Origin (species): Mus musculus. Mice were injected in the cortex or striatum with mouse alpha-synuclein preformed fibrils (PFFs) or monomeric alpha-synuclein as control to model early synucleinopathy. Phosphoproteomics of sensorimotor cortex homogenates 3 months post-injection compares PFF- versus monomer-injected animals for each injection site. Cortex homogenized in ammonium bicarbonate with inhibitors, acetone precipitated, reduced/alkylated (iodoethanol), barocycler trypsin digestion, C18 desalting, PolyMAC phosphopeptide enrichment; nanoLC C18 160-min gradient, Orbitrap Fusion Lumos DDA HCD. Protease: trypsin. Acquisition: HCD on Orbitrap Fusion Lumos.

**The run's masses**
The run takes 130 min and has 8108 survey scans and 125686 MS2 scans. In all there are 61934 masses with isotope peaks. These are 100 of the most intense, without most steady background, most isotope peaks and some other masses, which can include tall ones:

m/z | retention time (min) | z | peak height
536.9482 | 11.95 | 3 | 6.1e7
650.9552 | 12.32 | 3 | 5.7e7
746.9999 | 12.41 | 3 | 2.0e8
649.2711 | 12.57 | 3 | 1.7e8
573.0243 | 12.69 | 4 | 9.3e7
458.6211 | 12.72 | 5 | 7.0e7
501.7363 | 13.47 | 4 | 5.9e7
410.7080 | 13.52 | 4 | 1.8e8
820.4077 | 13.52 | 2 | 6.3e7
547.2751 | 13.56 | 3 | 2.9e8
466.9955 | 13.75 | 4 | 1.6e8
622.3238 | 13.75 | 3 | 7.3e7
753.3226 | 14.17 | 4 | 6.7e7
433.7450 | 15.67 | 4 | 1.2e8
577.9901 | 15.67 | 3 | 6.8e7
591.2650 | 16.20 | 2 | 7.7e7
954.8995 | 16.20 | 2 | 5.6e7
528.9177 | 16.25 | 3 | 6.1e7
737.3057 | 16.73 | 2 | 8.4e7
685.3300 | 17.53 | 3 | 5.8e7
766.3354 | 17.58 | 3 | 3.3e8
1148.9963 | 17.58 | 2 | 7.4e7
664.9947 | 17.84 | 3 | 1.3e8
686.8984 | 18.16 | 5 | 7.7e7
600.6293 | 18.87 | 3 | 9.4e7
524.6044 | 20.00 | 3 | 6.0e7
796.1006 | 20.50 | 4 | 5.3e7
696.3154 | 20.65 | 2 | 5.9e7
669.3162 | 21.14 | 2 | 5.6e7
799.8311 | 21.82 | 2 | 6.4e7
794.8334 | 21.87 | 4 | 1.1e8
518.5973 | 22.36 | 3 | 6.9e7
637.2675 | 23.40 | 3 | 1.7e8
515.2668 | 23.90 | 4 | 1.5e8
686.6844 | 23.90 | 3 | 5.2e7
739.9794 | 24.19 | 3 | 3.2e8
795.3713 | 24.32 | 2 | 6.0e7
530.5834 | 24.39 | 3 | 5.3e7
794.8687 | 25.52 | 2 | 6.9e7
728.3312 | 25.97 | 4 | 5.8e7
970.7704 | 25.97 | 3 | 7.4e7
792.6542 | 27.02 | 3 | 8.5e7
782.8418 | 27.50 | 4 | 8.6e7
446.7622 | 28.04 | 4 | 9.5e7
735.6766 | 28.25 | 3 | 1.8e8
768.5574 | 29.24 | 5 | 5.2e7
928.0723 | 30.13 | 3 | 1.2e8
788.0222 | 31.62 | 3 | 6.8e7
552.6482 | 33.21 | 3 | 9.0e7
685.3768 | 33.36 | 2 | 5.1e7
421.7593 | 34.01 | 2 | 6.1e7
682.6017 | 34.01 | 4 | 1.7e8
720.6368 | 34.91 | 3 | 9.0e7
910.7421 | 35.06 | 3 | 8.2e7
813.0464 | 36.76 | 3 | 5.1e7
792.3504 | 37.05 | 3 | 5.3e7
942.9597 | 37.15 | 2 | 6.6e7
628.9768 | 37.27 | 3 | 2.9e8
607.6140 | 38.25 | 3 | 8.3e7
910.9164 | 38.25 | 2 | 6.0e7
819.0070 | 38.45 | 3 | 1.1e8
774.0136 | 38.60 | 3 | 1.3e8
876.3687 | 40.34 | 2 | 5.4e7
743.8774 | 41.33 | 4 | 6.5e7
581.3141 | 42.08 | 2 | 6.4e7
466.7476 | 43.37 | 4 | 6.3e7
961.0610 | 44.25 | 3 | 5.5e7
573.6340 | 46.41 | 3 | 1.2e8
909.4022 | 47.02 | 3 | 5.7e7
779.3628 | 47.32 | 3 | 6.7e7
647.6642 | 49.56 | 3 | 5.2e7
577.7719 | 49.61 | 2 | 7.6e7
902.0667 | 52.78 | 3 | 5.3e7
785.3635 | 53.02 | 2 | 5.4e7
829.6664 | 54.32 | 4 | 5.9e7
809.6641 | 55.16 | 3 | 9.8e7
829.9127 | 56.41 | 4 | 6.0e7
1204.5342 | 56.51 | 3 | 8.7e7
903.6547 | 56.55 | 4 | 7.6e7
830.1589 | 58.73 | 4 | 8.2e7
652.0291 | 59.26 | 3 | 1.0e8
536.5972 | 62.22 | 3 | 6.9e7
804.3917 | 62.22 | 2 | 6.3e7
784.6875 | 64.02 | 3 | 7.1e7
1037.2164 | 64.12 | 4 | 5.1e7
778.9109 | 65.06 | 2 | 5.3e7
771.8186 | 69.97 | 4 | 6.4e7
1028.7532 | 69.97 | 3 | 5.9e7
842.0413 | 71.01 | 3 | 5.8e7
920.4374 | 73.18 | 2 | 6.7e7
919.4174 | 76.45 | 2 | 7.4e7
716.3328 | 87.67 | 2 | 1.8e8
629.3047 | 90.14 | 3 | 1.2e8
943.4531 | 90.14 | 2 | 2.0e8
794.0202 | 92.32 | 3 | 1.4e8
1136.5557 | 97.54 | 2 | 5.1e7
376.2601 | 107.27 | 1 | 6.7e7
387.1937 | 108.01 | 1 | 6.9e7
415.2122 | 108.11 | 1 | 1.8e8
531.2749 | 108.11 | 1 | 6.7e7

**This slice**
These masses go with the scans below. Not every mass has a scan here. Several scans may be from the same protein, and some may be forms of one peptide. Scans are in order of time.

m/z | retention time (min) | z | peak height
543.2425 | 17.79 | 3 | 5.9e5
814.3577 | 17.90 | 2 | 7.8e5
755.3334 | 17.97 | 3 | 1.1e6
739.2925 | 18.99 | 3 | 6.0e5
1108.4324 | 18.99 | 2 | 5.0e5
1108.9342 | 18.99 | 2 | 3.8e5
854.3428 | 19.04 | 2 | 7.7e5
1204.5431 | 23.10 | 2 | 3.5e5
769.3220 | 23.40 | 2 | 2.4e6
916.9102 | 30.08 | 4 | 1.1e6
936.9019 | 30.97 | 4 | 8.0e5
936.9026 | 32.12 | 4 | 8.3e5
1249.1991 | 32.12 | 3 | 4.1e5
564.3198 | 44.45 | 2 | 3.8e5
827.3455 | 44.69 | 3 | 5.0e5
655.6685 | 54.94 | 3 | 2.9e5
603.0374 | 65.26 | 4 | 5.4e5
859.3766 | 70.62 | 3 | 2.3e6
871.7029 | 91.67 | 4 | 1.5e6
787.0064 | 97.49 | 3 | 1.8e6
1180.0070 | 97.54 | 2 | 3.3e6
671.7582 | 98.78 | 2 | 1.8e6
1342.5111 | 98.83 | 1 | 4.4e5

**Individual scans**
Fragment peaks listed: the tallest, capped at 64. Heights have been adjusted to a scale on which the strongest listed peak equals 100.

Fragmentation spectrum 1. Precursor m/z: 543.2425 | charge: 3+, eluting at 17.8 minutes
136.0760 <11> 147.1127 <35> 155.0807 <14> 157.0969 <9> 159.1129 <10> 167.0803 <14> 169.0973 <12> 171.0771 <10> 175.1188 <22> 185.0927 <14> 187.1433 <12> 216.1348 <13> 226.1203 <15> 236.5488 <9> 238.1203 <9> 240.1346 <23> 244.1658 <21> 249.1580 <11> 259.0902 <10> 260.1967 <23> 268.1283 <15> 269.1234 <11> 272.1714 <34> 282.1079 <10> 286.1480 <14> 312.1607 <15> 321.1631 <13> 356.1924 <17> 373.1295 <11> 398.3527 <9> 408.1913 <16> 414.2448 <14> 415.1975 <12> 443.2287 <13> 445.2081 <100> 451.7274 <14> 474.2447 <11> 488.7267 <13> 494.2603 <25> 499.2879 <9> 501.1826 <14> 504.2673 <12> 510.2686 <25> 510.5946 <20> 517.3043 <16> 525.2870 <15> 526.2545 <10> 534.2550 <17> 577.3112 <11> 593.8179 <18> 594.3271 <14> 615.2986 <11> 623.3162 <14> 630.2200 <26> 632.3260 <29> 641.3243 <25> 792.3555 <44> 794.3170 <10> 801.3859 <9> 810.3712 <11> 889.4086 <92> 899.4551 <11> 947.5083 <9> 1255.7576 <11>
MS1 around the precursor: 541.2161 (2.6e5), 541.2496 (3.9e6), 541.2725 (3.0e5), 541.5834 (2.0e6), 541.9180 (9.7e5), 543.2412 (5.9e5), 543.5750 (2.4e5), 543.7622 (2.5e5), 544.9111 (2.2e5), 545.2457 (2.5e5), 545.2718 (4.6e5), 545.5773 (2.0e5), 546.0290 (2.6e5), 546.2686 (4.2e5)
What each peak is:
  147.1127 y1 +K
  260.1967 y2 +L
  517.3043 y4 +QE
  632.3260 y5 +D
  792.3555 y6 +C(cam)
  889.4086 y7 +P
  445.2081 y7++
  488.7267 y8++ +S
  216.1348 b2 +SK
  499.2879 y4-H2O
  615.2986 y5-NH3
  356.1924 b4-H3PO4
  641.3243 b7-H3PO4
  321.1631 b7-H3PO4++
  630.2200 internal-PC(cam)DQE
First choice: SKS(ph)APTSPC(cam)DQELK, probability 0.80; else SKSAPT(ph)SPC(cam)DQELK, probability 0.05; else S(ph)KSAPTSPC(cam)DQELK, probability 0.05; else SKSAPTS(ph)PC(cam)DQELK, probability 0.05
Positional isomers that this scan does not fully resolve.
From: Protein kinase C epsilon type (Prkce, P16054)

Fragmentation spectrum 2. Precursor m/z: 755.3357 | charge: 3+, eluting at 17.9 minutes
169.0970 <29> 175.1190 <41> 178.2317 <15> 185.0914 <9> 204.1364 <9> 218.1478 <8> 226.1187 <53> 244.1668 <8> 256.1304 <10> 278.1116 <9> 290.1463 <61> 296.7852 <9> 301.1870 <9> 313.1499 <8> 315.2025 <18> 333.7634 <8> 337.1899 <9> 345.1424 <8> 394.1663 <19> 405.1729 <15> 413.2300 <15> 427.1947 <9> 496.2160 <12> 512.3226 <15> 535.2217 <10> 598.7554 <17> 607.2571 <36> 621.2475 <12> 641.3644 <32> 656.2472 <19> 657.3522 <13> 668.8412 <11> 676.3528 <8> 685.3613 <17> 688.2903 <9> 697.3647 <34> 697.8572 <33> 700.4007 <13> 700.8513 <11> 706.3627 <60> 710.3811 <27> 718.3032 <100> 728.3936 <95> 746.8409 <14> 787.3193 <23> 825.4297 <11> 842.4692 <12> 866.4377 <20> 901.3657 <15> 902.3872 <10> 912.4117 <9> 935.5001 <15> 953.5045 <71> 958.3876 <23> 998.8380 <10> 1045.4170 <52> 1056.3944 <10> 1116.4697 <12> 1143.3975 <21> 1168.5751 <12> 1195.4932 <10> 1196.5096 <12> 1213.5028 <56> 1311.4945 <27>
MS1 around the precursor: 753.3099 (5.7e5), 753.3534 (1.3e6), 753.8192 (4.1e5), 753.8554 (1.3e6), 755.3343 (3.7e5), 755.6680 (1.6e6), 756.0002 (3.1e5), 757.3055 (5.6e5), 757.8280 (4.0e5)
What each peak is:
  175.1190 y1 +R
  290.1463 y2 +D
  405.1729 y3 +D
  621.2475 y5 +SE
  718.3032 y6 +P
  1143.3975 y10
  1311.4945 y12 +PA
  656.2472 y12++
  512.3226 b6
  641.3644 b7 +E
  728.3936 b8 +S
  413.2300 b9++ +P
  953.5045 b10 +Q
  787.3193 y7-H3PO4
  394.1663 y7-H3PO4++
  901.3657 y8-H3PO4
  958.3876 y9-H3PO4
  1045.4170 y10-H3PO4
  1116.4697 y11-H3PO4
  1213.5028 y12-H3PO4
  607.2571 y12-H3PO4++
  710.3811 b8-H2O
  935.5001 b10-H2O
  700.4007 a8
  169.0970 internal-PA
  185.0914 internal-SP
  226.1187 internal-PQ
  256.1304 internal-PAS
  313.1499 internal-SPQ
  345.1424 internal-GAES
  427.1947 internal-PASGN
First choice: KLAAGAESPQPASGNS(ph)PSEDDR, probability 0.99
From: Protein kinase C epsilon type (Prkce, P16054)

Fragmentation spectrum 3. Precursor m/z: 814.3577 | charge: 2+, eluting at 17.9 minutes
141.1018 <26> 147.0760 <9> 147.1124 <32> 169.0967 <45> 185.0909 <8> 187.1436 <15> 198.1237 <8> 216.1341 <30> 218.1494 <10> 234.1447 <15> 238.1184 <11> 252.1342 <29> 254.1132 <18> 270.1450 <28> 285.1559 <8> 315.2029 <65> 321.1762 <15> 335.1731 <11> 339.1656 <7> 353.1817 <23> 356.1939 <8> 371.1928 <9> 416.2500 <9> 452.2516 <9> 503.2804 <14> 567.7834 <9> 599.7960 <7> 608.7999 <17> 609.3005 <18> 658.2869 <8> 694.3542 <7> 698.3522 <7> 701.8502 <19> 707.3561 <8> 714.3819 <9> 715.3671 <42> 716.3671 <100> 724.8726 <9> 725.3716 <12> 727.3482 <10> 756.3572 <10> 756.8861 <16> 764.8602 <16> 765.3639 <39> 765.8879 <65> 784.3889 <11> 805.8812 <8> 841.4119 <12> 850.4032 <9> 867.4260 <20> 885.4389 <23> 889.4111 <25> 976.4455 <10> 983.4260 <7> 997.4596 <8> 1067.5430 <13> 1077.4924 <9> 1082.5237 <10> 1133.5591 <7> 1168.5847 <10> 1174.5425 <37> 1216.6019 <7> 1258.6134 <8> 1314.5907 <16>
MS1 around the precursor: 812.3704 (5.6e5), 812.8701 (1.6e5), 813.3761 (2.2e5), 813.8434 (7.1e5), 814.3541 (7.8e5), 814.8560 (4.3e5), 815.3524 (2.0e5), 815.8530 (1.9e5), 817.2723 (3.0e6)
What each peak is:
  147.1124 y1 +K
  889.4111 y7
  976.4455 y8 +S
  1077.4924 y9 +T
  1174.5425 y10 +P
  216.1341 b2 +SK
  1314.5907 y12-H3PO4
  198.1237 b2-H2O
  285.1559 b3-H3PO4
  356.1939 b4-H3PO4
  765.3639 precursor-H3PO4++
First choice: SKS(ph)APTSPC(cam)DQELK, probability 0.90; else S(ph)KSAPTSPC(cam)DQELK, probability 0.05
Positional isomers that this scan does not fully resolve.
From: Protein kinase C epsilon type (Prkce, P16054)

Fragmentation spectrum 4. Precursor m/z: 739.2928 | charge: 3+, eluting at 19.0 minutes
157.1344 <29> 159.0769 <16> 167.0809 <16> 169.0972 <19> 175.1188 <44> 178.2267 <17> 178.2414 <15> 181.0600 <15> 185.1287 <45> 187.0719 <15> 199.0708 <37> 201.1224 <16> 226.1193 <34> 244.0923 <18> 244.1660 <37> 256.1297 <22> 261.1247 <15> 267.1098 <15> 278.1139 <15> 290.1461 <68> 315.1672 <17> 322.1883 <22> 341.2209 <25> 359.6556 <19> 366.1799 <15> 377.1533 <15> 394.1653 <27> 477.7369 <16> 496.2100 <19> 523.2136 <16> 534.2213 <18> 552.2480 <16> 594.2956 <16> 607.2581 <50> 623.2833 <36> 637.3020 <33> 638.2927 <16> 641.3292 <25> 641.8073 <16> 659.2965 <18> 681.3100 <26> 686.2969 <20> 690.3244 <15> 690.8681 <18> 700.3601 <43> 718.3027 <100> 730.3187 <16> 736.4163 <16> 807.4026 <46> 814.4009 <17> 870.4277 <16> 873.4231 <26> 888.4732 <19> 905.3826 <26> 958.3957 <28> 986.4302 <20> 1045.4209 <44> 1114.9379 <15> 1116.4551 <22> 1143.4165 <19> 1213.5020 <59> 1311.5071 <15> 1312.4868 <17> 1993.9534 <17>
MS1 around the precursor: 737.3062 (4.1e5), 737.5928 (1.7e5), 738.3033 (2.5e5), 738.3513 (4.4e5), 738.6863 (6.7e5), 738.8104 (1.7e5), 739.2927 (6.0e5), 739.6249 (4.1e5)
Compared with scan 2, the neutral mass is about 48.13 Da lighter. Recurring here: scan 2's y1, y2, y6, y10 and y12. Moved by the same mass: scan 2's b10 to 905.3826 (b9 here).
What each peak is:
  175.1188 y1 +R
  290.1461 y2 +D
  534.2213 y4 +ED
  718.3027 y6 +PS
  359.6556 y6++
  1143.4165 y10
  1311.5071 y12 +PA
  185.1287 b2 +LA
  905.3826 b9
  394.1653 y7-H3PO4++
  958.3957 y9-H3PO4
  1045.4209 y10-H3PO4
  523.2136 y10-H3PO4++
  1116.4551 y11-H3PO4
  1213.5020 y12-H3PO4
  607.2581 y12-H3PO4++
  807.4026 b9-H3PO4
  157.1344 a2
  159.0769 internal-AS
  169.0972 internal-PA
  226.1193 internal-PQ
  256.1297 internal-PAS
First choice: LAAGAES(ph)PQPASGNS(ph)PSEDDR, probability 0.99
From: Protein kinase C epsilon type (Prkce, P16054)

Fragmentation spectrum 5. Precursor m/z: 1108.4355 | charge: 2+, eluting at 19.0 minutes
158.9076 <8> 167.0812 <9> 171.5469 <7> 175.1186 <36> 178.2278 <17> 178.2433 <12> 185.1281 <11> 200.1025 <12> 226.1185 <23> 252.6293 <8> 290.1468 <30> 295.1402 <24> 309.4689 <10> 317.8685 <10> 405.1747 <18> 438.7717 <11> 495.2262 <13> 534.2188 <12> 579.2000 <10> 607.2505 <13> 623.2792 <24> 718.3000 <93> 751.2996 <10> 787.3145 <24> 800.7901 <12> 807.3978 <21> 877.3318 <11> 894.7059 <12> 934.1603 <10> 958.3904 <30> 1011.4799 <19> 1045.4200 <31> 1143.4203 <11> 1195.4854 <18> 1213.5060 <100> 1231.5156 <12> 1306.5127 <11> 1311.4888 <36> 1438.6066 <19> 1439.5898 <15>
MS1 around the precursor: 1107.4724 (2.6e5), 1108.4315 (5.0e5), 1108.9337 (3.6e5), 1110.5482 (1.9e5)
Same neutral mass as scan 4, in a different charge state and at about the same time. Shared peaks include scan 4's b2, y1, y2, y4, y6 and y12.
What each peak is:
  175.1186 y1 +R
  290.1468 y2 +D
  405.1747 y3 +D
  534.2188 y4 +E
  718.3000 y6 +PS
  1311.4888 y12
  185.1281 b2 +LA
  787.3145 y7-H3PO4
  958.3904 y9-H3PO4
  1045.4200 y10-H3PO4
  1213.5060 y12-H3PO4
  607.2505 y12-H3PO4++
  1438.6066 y14-H3PO4
  807.3978 b9-H3PO4
  200.1025 internal-AAG
  226.1185 internal-PQ
First choice: LAAGAES(ph)PQPASGNS(ph)PSEDDR, probability 0.98
From: Protein kinase C epsilon type (Prkce, P16054)

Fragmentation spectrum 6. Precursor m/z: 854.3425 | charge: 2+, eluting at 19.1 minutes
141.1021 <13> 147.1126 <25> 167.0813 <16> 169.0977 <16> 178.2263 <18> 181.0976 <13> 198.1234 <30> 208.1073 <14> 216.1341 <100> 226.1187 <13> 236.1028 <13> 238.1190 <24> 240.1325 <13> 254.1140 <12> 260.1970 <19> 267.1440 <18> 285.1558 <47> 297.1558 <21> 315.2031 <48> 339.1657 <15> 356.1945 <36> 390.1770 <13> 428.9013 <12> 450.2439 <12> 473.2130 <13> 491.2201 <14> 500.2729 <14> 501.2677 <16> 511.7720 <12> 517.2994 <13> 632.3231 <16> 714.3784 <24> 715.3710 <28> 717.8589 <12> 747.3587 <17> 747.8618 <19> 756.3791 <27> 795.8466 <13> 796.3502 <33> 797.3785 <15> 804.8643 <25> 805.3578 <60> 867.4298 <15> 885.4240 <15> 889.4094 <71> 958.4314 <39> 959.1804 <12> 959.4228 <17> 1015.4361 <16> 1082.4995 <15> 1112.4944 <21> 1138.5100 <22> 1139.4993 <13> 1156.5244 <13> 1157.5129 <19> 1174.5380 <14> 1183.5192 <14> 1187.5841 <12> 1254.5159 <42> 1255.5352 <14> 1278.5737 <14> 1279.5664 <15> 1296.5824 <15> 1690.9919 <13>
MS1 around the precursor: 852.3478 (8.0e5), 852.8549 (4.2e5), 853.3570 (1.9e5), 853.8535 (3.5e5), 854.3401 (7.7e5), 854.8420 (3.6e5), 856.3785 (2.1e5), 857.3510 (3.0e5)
Against scan 3, this peptide measures about 79.97 Da heavier. Recurring here: scan 3's b2, y1 and y7. Shifted by that mass: that scan's y10 to 1254.5159.
What each peak is:
  147.1126 y1 +K
  260.1970 y2 +L
  517.2994 y4 +QE
  632.3231 y5 +D
  889.4094 y7 +PC(cam)
  1254.5159 y10 +PTS(ph)
  216.1341 b2 +SK
  500.2729 y4-NH3
  958.4314 y8-H3PO4
  1156.5244 y10-H3PO4
  198.1234 b2-H2O
  285.1558 b3-H3PO4
  356.1945 b4-H3PO4
  805.3578 precursor-H3PO4++
First choice: SKS(ph)APTS(ph)PC(cam)DQELK, probability 0.80; else S(ph)KSAPTS(ph)PC(cam)DQELK, probability 0.15
Positional isomers that this scan does not fully resolve.
From: Protein kinase C epsilon type (Prkce, P16054)

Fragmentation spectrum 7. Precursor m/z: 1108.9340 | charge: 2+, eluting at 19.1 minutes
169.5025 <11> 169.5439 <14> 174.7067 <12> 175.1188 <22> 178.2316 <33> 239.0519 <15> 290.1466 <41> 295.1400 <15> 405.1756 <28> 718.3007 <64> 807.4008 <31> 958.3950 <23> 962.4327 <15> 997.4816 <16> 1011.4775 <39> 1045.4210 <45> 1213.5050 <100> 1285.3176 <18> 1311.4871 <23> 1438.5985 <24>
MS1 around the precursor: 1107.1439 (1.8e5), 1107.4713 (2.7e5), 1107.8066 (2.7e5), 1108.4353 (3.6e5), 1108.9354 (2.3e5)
What each peak is:
  175.1188 y1 +R
  290.1466 y2 +D
  405.1756 y3 +D
  718.3007 y6 +PSE
  1311.4871 y12
  958.3950 y9-H3PO4
  1045.4210 y10-H3PO4
  1213.5050 y12-H3PO4
  807.4008 b9-H3PO4
First choice: LAAGAES(ph)PQPASGNS(ph)PSEDDR via the M+1 peak, probability 0.90
From: Protein kinase C epsilon type (Prkce, P16054)

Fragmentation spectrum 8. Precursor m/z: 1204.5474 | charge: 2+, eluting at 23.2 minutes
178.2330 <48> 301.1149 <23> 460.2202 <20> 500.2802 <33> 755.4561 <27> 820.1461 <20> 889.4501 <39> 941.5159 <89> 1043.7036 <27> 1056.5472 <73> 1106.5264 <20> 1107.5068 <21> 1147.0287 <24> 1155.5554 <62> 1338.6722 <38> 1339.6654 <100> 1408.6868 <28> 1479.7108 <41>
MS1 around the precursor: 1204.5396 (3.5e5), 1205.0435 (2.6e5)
What each peak is:
  500.2802 y5
  755.4561 y7 +VR
  941.5159 y9 +GE
  1056.5472 y10 +N(deam)
  1339.6654 y13 +PGE
  1408.6868 y14-H2O
  889.4501 y18-H2O++
  1155.5554 precursor-H3PO4++
  301.1149 internal-DGQ
First choice: AS(ph)SATDGQLASPGEN(deam)GEVRPGQAK, probability 0.55
From: Protein kinase C epsilon type (Prkce, P16054), if the peptide is right

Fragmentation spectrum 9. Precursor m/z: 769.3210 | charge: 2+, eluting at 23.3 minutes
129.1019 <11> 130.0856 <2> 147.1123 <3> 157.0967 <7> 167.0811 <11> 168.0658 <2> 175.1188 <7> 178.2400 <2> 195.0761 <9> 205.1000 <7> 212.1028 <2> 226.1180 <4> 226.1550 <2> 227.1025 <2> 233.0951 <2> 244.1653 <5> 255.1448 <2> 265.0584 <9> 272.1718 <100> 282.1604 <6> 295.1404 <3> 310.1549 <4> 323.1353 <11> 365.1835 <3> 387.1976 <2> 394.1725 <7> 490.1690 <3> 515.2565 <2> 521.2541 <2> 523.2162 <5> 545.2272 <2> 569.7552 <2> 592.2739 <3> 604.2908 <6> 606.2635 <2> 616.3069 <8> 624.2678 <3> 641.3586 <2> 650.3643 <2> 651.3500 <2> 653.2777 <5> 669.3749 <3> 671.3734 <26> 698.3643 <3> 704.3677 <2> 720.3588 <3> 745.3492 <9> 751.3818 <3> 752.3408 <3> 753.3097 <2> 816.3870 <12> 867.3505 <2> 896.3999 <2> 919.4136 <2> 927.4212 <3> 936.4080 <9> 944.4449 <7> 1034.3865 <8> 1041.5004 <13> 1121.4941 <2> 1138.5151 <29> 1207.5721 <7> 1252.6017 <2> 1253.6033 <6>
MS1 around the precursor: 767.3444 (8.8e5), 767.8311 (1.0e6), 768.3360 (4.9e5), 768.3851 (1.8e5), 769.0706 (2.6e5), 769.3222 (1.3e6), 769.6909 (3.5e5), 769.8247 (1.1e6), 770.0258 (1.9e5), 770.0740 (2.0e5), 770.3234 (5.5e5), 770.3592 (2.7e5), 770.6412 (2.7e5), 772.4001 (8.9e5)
What each peak is:
  175.1188 y1 +R
  272.1718 y2 +P
  387.1976 y3 +D
  515.2565 y4 +Q
  616.3069 y5 +T
  745.3492 y6 +E
  816.3870 y7 +A
  944.4449 y8 +Q
  1041.5004 y9 +P
  521.2541 y9++
  653.2777 y11++ +PS(ph)
  233.0951 b2 +TM
  255.1448 y2-NH3
  927.4212 y8-NH3
  1207.5721 y11-H3PO4
  604.2908 y11-H3PO4++
  205.1000 a2
  226.1180 internal-PQ
  265.0584 internal-PS(ph)
  490.1690 internal-PS(ph)PQ
First choice: TMPS(ph)PQAETQDPR, probability 0.99
From: DENN domain containing 1A (Dennd1a, A2ALU3)

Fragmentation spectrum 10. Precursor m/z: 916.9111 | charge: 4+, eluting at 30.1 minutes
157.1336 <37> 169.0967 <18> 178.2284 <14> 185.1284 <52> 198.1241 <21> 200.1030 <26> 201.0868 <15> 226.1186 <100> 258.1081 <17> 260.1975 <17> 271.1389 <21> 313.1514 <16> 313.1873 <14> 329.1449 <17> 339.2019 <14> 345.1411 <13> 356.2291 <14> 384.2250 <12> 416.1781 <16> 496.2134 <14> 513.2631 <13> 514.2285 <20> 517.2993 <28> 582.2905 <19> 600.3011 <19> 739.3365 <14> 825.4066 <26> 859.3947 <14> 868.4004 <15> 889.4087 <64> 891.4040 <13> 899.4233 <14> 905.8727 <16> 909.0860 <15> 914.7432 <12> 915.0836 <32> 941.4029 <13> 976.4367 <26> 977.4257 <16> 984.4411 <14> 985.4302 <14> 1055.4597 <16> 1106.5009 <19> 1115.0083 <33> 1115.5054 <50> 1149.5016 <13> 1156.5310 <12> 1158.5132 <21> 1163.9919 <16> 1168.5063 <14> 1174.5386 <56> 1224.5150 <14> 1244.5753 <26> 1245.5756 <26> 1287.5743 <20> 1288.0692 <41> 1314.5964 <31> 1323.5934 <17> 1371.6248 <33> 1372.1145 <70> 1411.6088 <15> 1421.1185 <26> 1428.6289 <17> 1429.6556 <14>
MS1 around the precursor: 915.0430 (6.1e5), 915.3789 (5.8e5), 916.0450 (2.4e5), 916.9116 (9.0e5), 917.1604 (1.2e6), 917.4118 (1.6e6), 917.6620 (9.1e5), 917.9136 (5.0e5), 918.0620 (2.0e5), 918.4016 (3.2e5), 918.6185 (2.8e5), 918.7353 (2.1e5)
Compared with scan 3, this peptide measures about 2036.91 Da heavier. The peaks in common include scan 3's y7, y8 and y10.
What each peak is:
  260.1975 y2 +LK
  517.2993 y4 +QE
  889.4087 y7 +PC(cam)D
  976.4367 y8 +S
  1174.5386 y10 +PT
  1245.5756 y11 +A
  514.2285 y13+++ +KS(ph)
  1163.9919 y20++
  185.1284 b2 +LA
  313.1873 b4 +AG
  384.2250 b5 +A
  513.2631 b6 +E
  600.3011 b7 +S
  825.4066 b9 +PQ
  1156.5310 y10-H2O
  1314.5964 y12-H3PO4
  941.4029 y16-NH3++
  1115.0083 y20-H3PO4++
  1158.5132 y21-H3PO4++
  1287.5743 y24-H3PO4++
  1371.6248 y26-H3PO4++
  1411.6088 y26-H2O++
  582.2905 b7-H2O
  1428.6289 b29-NH3++
  157.1336 a2
  356.2291 a5
  169.0967 internal-PA
  198.1241 internal-PQ-CO
  200.1030 internal-AAG
  201.0868 internal-AE
  226.1186 internal-PQ
  258.1081 internal-QE
  271.1389 internal-AAGA
  313.1514 internal-SPQ
  329.1449 internal-AGAE
  345.1411 internal-GAES
  1115.5054 y20-H3PO4++ M+1
  1288.0692 y24-H3PO4++ M+1
  1372.1145 y26-H3PO4++ M+1
First choice: LAAGAESPQPASGNSPSEDDRSKS(ph)APTSPC(cam)DQELK, probability 0.75; else LAAGAESPQPASGNSPS(ph)EDDRSKSAPTSPC(cam)DQELK, probability 0.15; else LAAGAESPQPASGNSPSEDDRS(ph)KSAPTSPC(cam)DQELK, probability 0.10
Positional isomers that this scan does not fully resolve.
From: Protein kinase C epsilon type (Prkce, P16054)

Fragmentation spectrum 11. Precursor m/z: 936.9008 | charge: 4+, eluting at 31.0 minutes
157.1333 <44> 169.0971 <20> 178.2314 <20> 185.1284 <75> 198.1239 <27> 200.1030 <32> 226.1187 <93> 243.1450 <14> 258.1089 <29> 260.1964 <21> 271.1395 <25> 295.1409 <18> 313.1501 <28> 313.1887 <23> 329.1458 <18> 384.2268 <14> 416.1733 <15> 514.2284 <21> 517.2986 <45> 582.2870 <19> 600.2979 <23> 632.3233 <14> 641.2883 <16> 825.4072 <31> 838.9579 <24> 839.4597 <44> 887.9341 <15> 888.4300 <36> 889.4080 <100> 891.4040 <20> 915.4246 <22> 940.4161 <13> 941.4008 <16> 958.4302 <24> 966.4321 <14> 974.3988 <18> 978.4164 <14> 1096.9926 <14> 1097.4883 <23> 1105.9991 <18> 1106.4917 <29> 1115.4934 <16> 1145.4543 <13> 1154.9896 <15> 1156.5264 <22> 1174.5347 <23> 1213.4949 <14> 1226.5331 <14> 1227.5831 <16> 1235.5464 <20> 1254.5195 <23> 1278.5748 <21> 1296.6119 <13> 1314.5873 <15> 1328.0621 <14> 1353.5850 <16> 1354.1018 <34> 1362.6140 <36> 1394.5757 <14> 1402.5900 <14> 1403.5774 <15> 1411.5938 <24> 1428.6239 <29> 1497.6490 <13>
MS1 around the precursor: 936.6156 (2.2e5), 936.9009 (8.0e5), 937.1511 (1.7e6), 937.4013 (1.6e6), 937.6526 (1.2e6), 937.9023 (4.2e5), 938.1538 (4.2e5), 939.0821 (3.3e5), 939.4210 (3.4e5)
What each peak is:
  260.1964 y2 +LK
  517.2986 y4 +QE
  632.3233 y5 +D
  889.4080 y7 +PC(cam)
  1254.5195 y10 +PTS(ph)
  514.2284 y13+++ +KSA
  185.1284 b2 +LA
  313.1887 b4 +AG
  384.2268 b5 +A
  600.2979 b7 +ES
  825.4072 b9 +PQ
  958.4302 y8-H3PO4
  1156.5264 y10-H3PO4
  1314.5873 y12-H3PO4
  1394.5757 y12-H2O
  941.4008 y16-NH3++
  1154.9896 y20-H3PO4++
  1411.5938 y26-H3PO4++
  582.2870 b7-H2O
  157.1333 a2
  200.1030 internal-AAG
  258.1089 internal-GAE
  271.1395 internal-AAGA
  295.1409 internal-SPQ-H2O
  313.1501 internal-SPQ
  329.1458 internal-AGAE
First choice: LAAGAESPQPASGNSPS(ph)EDDRSKSAPTS(ph)PC(cam)DQELK, probability 0.30; else LAAGAESPQPASGNSPSEDDRSKS(ph)APTS(ph)PC(cam)DQELK, probability 0.20; else LAAGAESPQPASGNS(ph)PSEDDRSKSAPTS(ph)PC(cam)DQELK, probability 0.15; else LAAGAESPQPASGNSPSEDDRS(ph)KSAPTS(ph)PC(cam)DQELK, probability 0.10
Positional isomers that this scan does not fully resolve.
From: Protein kinase C epsilon type (Prkce, P16054), if the peptide is right

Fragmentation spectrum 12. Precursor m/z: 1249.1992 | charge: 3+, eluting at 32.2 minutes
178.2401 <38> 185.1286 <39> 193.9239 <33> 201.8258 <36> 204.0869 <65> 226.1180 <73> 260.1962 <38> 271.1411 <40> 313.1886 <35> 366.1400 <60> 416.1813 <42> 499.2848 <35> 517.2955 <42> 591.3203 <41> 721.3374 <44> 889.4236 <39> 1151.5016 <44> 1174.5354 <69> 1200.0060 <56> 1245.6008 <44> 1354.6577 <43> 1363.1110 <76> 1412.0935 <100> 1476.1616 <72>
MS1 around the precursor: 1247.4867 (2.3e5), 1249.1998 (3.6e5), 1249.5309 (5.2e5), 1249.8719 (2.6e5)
What each peak is:
  260.1962 y2 +LK
  517.2955 y4 +QE
  889.4236 y7 +PC(cam)D
  1174.5354 y10 +PTS
  1245.6008 y11 +A
  185.1286 b2 +LA
  313.1886 b4 +AG
  499.2848 y4-H2O
  1412.0935 y26-NH3++
  271.1411 internal-AAGA
First choice: LAAGAES(ph)PQPASGNS(ph)PSEDDRSKSAPTSPC(cam)DQELK via the M+1 peak, probability 0.15; else LAAGAES(ph)PQPASGNSPSEDDRSKS(ph)APTSPC(cam)DQELK via the M+1 peak, probability 0.05; else LAAGAES(ph)PQPASGNSPS(ph)EDDRSKSAPTSPC(cam)DQELK via the M+1 peak, probability 0.05
Positional isomers that this scan does not fully resolve.
From: Protein kinase C epsilon type (Prkce, P16054), if the peptide is right

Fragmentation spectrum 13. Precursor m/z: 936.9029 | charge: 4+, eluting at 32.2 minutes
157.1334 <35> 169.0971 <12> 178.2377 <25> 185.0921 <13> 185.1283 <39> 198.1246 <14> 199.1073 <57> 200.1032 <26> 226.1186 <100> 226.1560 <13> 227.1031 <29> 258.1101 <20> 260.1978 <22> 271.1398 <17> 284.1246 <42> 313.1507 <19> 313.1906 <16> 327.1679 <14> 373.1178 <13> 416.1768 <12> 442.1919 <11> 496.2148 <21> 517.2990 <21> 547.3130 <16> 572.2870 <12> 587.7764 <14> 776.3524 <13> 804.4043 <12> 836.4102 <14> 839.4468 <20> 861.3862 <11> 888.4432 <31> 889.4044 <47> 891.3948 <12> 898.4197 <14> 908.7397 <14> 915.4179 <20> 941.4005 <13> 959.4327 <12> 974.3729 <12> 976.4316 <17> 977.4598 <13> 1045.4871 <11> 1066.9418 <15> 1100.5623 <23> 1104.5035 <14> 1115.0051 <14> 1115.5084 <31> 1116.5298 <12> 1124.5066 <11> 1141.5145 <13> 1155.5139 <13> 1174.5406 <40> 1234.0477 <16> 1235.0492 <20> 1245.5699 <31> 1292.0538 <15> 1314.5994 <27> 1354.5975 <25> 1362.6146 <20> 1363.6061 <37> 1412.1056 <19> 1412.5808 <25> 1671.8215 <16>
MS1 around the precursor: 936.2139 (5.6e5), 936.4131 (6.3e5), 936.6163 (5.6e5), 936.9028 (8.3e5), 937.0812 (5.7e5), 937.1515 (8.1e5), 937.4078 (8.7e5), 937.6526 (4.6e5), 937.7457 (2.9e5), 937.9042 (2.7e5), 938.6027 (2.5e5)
Relative to scan 3, the neutral mass is about 2116.88 Da heavier. Shared peaks include that scan's y7, y8 and y10.
What each peak is:
  260.1978 y2 +LK
  517.2990 y4 +QE
  889.4044 y7 +PC(cam)D
  976.4316 y8 +S
  1174.5406 y10 +PT
  587.7764 y10++
  1245.5699 y11 +A
  1412.5808 y12 +S(ph)
  185.1283 b2 +LA
  313.1906 b4 +AG
  1314.5994 y12-H3PO4
  941.4005 y16-NH3++
  1115.0051 y20-H3PO4++
  1412.1056 y26-NH3++
  157.1334 a2
  200.1032 internal-AAG
  258.1101 internal-GAE
  271.1398 internal-AAGA
  313.1507 internal-PASG
  373.1178 internal-PC(cam)D
  1115.5084 y20-H3PO4++ M+1
First choice: LAAGAES(ph)PQPASGNSPSEDDRSKS(ph)APTSPC(cam)DQELK, probability 0.55; else LAAGAESPQPASGNS(ph)PSEDDRSKS(ph)APTSPC(cam)DQELK, probability 0.25; else LAAGAESPQPAS(ph)GNSPSEDDRSKS(ph)APTSPC(cam)DQELK, probability 0.05
Positional isomers that this scan does not fully resolve.
From: Protein kinase C epsilon type (Prkce, P16054)

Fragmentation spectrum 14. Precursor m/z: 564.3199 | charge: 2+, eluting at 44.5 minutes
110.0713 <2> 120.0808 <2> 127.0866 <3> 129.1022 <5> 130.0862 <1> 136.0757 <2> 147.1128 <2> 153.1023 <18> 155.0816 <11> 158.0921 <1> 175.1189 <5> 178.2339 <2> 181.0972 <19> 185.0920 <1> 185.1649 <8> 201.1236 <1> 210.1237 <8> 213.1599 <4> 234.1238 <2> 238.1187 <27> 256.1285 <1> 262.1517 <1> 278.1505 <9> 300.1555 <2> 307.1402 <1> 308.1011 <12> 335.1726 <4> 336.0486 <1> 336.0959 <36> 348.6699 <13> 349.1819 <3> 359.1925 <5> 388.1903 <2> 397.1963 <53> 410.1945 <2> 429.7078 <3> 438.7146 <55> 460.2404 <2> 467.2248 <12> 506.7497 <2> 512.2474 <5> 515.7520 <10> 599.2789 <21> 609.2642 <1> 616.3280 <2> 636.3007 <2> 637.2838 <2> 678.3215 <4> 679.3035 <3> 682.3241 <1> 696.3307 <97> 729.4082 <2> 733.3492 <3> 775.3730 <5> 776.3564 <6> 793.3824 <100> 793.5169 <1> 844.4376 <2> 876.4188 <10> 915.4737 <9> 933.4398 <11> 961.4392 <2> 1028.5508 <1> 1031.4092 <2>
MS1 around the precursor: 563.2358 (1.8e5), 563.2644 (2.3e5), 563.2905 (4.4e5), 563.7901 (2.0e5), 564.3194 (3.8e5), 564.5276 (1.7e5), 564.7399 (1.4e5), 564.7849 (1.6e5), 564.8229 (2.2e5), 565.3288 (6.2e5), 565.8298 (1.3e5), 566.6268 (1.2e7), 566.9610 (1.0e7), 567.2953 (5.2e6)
What each peak is:
  147.1128 y1 +K
  359.1925 y3 +PD
  460.2404 y4 +T
  616.3280 y6 +GV
  729.4082 y7 +L
  844.4376 y8 +D
  915.4737 y9 +A
  1028.5508 y10 +L
  213.1599 b2 +VL
  129.1022 y1-H2O
  130.0862 y1-NH3
  300.1555 y6-NH3++
  185.1649 a2
First choice: VLADLGVTPDK, probability 0.90
From: Protein kinase C epsilon type (Prkce, P16054)

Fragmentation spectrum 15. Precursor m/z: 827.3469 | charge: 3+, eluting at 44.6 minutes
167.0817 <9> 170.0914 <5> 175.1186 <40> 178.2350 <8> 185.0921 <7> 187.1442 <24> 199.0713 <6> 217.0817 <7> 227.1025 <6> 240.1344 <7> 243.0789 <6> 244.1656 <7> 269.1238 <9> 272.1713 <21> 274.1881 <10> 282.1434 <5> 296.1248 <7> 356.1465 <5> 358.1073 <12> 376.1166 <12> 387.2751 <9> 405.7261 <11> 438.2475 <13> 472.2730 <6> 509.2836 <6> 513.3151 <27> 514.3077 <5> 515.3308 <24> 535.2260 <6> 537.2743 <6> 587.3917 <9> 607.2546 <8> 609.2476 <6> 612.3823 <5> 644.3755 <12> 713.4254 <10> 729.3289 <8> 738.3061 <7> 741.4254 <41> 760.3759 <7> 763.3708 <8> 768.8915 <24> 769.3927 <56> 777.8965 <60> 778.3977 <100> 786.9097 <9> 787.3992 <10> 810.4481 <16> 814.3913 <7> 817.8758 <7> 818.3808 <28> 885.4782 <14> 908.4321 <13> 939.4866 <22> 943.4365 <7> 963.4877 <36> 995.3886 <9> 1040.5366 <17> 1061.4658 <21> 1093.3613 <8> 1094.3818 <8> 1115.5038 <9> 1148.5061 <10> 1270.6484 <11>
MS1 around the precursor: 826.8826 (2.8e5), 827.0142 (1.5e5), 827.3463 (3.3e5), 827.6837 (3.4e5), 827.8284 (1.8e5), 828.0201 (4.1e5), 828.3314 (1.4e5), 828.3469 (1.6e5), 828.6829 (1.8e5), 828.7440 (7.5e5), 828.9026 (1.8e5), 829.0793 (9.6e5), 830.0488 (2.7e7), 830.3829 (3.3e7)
What each peak is:
  175.1186 y1 +R
  274.1881 y2 +V
  387.2751 y3 +L
  515.3308 y4 +Q
  644.3755 y5 +E
  741.4254 y6 +P
  908.4321 y7 +S(ph)
  472.2730 b4
  810.4481 y7-H3PO4
  405.7261 y7-H3PO4++
  939.4866 y8-H3PO4
  1040.5366 y9-H3PO4
  814.3913 b8-H3PO4
  943.4365 b9-H3PO4
  1115.5038 b11-H3PO4
  187.1442 a2
First choice: TLKES(ph)DSAEGDETES(ph)PEQLVR, probability 0.50; else TLKESDS(ph)AEGDETES(ph)PEQLVR, probability 0.40; else T(ph)LKESDSAEGDETES(ph)PEQLVR, probability 0.10
Positional isomers that this scan does not fully resolve.
From: DENN domain containing 1A (Dennd1a, A2ALU3)

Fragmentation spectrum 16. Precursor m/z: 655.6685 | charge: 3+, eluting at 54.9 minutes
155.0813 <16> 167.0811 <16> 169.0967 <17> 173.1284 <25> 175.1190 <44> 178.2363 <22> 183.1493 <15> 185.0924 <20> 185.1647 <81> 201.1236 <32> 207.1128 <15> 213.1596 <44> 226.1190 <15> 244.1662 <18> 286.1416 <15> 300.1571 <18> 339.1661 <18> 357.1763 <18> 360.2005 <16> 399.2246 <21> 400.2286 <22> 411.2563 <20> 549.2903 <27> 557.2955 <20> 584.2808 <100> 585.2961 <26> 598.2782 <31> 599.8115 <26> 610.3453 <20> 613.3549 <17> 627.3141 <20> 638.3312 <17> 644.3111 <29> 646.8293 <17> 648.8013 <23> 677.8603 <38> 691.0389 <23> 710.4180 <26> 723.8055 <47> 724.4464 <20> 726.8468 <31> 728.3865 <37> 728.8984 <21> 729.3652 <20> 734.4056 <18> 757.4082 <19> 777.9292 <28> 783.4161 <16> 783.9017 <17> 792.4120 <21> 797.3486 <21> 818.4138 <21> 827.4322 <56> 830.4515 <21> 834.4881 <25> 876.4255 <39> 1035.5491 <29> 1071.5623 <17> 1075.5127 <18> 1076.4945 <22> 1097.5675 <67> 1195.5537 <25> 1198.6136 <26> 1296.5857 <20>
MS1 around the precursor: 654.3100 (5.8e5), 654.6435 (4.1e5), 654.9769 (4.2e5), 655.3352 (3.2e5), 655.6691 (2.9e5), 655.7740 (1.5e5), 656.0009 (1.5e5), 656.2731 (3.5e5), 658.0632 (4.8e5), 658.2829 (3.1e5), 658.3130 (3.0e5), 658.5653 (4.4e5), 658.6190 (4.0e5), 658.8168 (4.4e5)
What each peak is:
  175.1190 y1 +R
  360.2005 y3 +GQ
  1195.5537 y10
  598.2782 y10++
  1296.5857 y11 +T
  648.8013 y11++
  726.8468 y13++ +GV
  876.4255 y16++ +ADL
  213.1596 b2 +VL
  399.2246 b4 +AD
  644.3111 y6-H3PO4
  1097.5675 y10-H3PO4
  549.2903 y10-H3PO4++
  1198.6136 y11-H3PO4
  599.8115 y11-H3PO4++
  677.8603 y13-H3PO4++
  734.4056 y14-H3PO4++
  827.4322 y16-H3PO4++
  185.1647 a2
  173.1284 internal-VT-CO
  201.1236 internal-VT
  286.1416 internal-DLG
  300.1571 internal-LAD
  357.1763 internal-ADLG
First choice: VLADLGVTPDKIT(ph)NSGQR via the M+1 peak, probability 0.50; else VLADLGVTPDKITNS(ph)GQR via the M+1 peak, probability 0.45
Positional isomers that this scan does not fully resolve.
From: Protein kinase C epsilon type (Prkce, P16054)

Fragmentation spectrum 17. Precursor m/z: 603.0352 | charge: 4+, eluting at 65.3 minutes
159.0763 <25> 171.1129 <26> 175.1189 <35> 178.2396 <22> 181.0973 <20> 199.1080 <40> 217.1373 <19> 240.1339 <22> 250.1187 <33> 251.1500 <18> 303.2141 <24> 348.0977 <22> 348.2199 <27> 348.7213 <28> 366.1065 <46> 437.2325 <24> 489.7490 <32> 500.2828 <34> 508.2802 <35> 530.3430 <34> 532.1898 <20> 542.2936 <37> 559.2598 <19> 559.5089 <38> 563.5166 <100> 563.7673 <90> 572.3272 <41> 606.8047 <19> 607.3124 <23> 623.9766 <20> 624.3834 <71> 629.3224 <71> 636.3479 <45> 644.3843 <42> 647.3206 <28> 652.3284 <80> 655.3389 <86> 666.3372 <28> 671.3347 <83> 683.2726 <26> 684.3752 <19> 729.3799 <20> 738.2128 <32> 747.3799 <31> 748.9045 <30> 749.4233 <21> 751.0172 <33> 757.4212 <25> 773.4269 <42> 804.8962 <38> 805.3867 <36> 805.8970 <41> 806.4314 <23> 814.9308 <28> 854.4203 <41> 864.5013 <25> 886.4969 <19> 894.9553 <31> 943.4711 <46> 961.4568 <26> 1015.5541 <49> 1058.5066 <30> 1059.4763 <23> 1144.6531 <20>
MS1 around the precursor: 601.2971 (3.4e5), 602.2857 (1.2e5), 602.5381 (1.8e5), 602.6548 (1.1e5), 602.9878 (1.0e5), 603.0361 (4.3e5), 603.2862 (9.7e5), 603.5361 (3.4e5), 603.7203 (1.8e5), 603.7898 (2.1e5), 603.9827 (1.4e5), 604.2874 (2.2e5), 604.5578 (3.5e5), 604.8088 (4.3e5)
What each peak is:
  303.2141 y2 +RK
  530.3430 y4 +NI
  644.3843 y5 +N
  773.4269 y6 +E
  1015.5541 y8 +EL
  508.2802 y8++
  572.3272 y9++ +K
  757.4212 y12++ +QEL
  814.9308 y13++ +D
  894.9553 y14++ +C(cam)
  943.4711 y15++ +P
  629.3224 y15+++
  751.0172 y18+++ +PTS(ph)
  563.5166 y18++++
  159.0763 b2 +SA
  748.9045 y12-NH3++
  348.0977 internal-PTS(ph)-H2O
  366.1065 internal-PTS(ph)
  738.2128 internal-PTS(ph)PC(cam)D
  563.7673 y18++++ M+1
First choice: SAPTS(ph)PC(cam)DQELKELENNIRK, probability 0.85; else SAPT(ph)SPC(cam)DQELKELENNIRK, probability 0.10
Positional isomers that this scan does not fully resolve.
From: Protein kinase C epsilon type (Prkce, P16054)

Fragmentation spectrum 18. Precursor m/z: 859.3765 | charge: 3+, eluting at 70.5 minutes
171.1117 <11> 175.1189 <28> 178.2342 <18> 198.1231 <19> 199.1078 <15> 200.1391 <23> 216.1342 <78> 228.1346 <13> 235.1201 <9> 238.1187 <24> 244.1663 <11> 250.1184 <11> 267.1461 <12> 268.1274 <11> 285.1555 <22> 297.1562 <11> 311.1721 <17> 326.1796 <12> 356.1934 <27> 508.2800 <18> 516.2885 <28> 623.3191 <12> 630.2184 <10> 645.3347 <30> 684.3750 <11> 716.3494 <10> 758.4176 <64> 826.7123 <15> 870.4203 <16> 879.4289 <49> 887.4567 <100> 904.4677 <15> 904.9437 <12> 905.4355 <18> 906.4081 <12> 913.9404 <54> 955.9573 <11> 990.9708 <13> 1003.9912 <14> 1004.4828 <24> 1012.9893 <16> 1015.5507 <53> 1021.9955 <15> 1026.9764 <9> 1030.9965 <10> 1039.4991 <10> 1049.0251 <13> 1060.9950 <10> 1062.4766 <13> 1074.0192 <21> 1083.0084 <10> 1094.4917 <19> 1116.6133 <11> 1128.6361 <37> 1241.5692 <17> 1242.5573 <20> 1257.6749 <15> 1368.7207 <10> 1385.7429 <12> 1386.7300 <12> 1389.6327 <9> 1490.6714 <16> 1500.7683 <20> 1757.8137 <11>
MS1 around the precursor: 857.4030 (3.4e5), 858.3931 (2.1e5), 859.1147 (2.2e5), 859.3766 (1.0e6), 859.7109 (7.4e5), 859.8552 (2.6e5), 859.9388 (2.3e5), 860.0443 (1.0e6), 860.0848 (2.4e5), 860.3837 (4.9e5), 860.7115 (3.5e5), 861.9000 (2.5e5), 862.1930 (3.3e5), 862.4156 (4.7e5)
What each peak is:
  175.1189 y1 +R
  516.2885 y4 +NNI
  645.3347 y5 +E
  758.4176 y6 +L
  887.4567 y7 +E
  1015.5507 y8 +K
  508.2800 y8++
  1128.6361 y9 +L
  1257.6749 y10 +E
  1385.7429 y11 +Q
  1500.7683 y12 +D
  879.4289 y14++ +PC(cam)
  216.1342 b2 +SK
  1368.7207 y11-NH3
  684.3750 y11-H2O++
  913.9404 y15-H3PO4++
  1012.9893 y17-H3PO4++
  198.1231 b2-H2O
  199.1078 b2-NH3
  285.1555 b3-H3PO4
  356.1934 b4-H3PO4
  826.7123 precursor-H3PO4+++
  200.1391 internal-NI-CO
  228.1346 internal-NI
  630.2184 internal-PC(cam)DQE
First choice: SKS(ph)APTS(ph)PC(cam)DQELKELENNIR, probability 0.95
From: Protein kinase C epsilon type (Prkce, P16054)

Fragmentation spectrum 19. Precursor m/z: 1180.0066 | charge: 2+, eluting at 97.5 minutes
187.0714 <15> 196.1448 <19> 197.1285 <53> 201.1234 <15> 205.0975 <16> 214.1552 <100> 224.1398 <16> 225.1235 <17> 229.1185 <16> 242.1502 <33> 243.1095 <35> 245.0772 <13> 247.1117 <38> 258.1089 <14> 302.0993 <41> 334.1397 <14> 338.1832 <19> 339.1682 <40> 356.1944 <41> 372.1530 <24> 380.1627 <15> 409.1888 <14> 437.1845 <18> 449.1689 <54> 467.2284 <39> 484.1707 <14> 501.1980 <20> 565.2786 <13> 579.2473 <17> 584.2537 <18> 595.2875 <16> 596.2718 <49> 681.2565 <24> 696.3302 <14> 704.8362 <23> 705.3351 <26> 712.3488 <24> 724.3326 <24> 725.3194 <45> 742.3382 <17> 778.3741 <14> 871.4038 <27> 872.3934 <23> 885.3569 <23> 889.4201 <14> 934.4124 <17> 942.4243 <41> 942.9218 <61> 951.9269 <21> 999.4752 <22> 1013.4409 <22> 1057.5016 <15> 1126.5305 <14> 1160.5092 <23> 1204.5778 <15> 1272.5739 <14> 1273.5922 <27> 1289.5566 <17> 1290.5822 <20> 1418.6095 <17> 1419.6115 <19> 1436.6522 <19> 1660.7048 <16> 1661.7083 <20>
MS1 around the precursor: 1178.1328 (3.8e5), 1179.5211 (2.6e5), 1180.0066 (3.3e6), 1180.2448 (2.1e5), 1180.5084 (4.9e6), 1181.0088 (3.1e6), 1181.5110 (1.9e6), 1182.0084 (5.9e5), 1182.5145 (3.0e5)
What each peak is:
  247.1117 y2 +MP
  242.1502 b2 +QI
  356.1944 b3 +N
  742.3382 b6 +QEE
  224.1398 b2-H2O
  225.1235 b2-NH3
  338.1832 b3-H2O
  339.1682 b3-NH3
  467.2284 b4-NH3
  595.2875 b5-H2O
  596.2718 b5-NH3
  724.3326 b6-H2O
  871.4038 b7-H2O
  1057.5016 b9-NH3
  214.1552 a2
  302.0993 internal-GED
  334.1397 internal-FGE
  372.1530 internal-NQE
  449.1689 internal-FGED
  501.1980 internal-NQEE
First choice: QINQEEFKGFS(ph)YFGEDLMP, probability 0.85; else QINQEEFKGFSY(ph)FGEDLMP, probability 0.05
Positional isomers that this scan does not fully resolve.
From: Protein kinase C epsilon type (Prkce, P16054)

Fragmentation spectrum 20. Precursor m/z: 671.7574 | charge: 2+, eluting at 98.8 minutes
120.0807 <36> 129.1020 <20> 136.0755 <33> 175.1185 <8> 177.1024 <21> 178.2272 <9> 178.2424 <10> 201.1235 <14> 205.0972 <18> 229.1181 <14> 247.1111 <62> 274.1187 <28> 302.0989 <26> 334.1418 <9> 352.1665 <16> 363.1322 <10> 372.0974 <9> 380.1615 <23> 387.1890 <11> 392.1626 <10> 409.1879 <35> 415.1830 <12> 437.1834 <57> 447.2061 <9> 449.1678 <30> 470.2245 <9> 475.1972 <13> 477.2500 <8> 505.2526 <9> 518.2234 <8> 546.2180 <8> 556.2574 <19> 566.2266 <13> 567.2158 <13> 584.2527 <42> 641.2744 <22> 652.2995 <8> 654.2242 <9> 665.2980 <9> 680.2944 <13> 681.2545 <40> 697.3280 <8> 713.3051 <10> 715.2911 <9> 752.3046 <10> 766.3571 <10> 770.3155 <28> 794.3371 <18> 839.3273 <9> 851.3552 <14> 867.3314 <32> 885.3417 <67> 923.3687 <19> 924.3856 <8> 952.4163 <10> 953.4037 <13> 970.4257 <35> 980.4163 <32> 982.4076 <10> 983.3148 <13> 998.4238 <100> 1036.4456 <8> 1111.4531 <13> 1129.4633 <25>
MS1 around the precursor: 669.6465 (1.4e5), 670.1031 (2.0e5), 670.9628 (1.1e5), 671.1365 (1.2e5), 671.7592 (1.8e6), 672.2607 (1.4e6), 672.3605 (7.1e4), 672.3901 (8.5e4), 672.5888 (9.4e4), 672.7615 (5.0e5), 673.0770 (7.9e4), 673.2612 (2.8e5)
What each peak is:
  247.1111 y2 +MP
  205.0972 b2 +GF
  372.0974 b3 +S(ph)
  983.3148 b8
  953.4037 y8-H2O
  274.1187 b3-H3PO4
  437.1834 b4-H3PO4
  584.2527 b5-H3PO4
  641.2744 b6-H3PO4
  770.3155 b7-H3PO4
  885.3417 b8-H3PO4
  998.4238 b9-H3PO4
  1129.4633 b10-H3PO4
  177.1024 a2
  201.1235 internal-DL-CO
  229.1181 internal-DL
  302.0989 internal-GED
  334.1418 internal-FGE
  415.1830 internal-GEDL
  449.1678 internal-FGED
  120.0807 immonium F
  136.0755 immonium Y
First choice: GFS(ph)YFGEDLMP, probability 0.99
From: Protein kinase C epsilon type (Prkce, P16054)

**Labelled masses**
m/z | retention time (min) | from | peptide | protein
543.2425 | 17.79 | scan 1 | SKS(ph)APTSPC(cam)DQELK (site uncertain) | Prkce
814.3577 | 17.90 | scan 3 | SKS(ph)APTSPC(cam)DQELK (site uncertain) | Prkce
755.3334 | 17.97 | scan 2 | KLAAGAESPQPASGNS(ph)PSEDDR | Prkce
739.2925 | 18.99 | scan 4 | LAAGAES(ph)PQPASGNS(ph)PSEDDR | Prkce
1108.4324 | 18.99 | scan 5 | LAAGAES(ph)PQPASGNS(ph)PSEDDR | Prkce
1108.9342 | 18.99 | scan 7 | LAAGAES(ph)PQPASGNS(ph)PSEDDR via the M+1 peak | Prkce
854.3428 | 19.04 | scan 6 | SKS(ph)APTS(ph)PC(cam)DQELK (site uncertain) | Prkce
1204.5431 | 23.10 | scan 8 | AS(ph)SATDGQLASPGEN(deam)GEVRPGQAK (uncertain) | Prkce, if the peptide is right
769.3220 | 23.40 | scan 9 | TMPS(ph)PQAETQDPR | Dennd1a
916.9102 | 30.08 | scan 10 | LAAGAESPQPASGNSPSEDDRSKS(ph)APTSPC(cam)DQELK (site uncertain) | Prkce
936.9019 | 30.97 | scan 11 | LAAGAESPQPASGNSPS(ph)EDDRSKSAPTS(ph)PC(cam)DQELK (only a guess) | Prkce, if the peptide is right
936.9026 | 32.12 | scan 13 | LAAGAES(ph)PQPASGNSPSEDDRSKS(ph)APTSPC(cam)DQELK (site uncertain) | Prkce
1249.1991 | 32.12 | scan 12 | LAAGAES(ph)PQPASGNS(ph)PSEDDRSKSAPTSPC(cam)DQELK via the M+1 peak (only a guess) | Prkce, if the peptide is right
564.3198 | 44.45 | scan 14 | VLADLGVTPDK | Prkce
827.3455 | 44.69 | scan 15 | TLKES(ph)DSAEGDETES(ph)PEQLVR (site uncertain) | Dennd1a
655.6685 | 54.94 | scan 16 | VLADLGVTPDKIT(ph)NSGQR via the M+1 peak (site uncertain) | Prkce
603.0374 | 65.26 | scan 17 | SAPTS(ph)PC(cam)DQELKELENNIRK (site uncertain) | Prkce
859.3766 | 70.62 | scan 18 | SKS(ph)APTS(ph)PC(cam)DQELKELENNIR | Prkce
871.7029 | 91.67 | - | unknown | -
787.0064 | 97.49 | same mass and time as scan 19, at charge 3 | QINQEEFKGFS(ph)YFGEDLMP (site uncertain) | Prkce
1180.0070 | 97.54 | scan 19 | QINQEEFKGFS(ph)YFGEDLMP (site uncertain) | Prkce
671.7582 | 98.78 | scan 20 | GFS(ph)YFGEDLMP | Prkce
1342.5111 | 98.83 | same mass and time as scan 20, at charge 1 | GFS(ph)YFGEDLMP | Prkce

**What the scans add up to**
- Scans 1, 2, 3, 4, 5, 6, 7, 10, 13, 14, 16, 17, 18, 19 and 20: 10 peptides of Protein kinase C epsilon type (Prkce, P16054). These scans cover residues 302-319, 322-365 and 719-737 of its 737 residues. Scans 8, 11 and 12 may belong here too.
- Scans 9 and 15: 2 peptides of DENN domain containing 1A (Dennd1a, A2ALU3). These scans cover residues 33-45 and 138-158 of its 277 residues.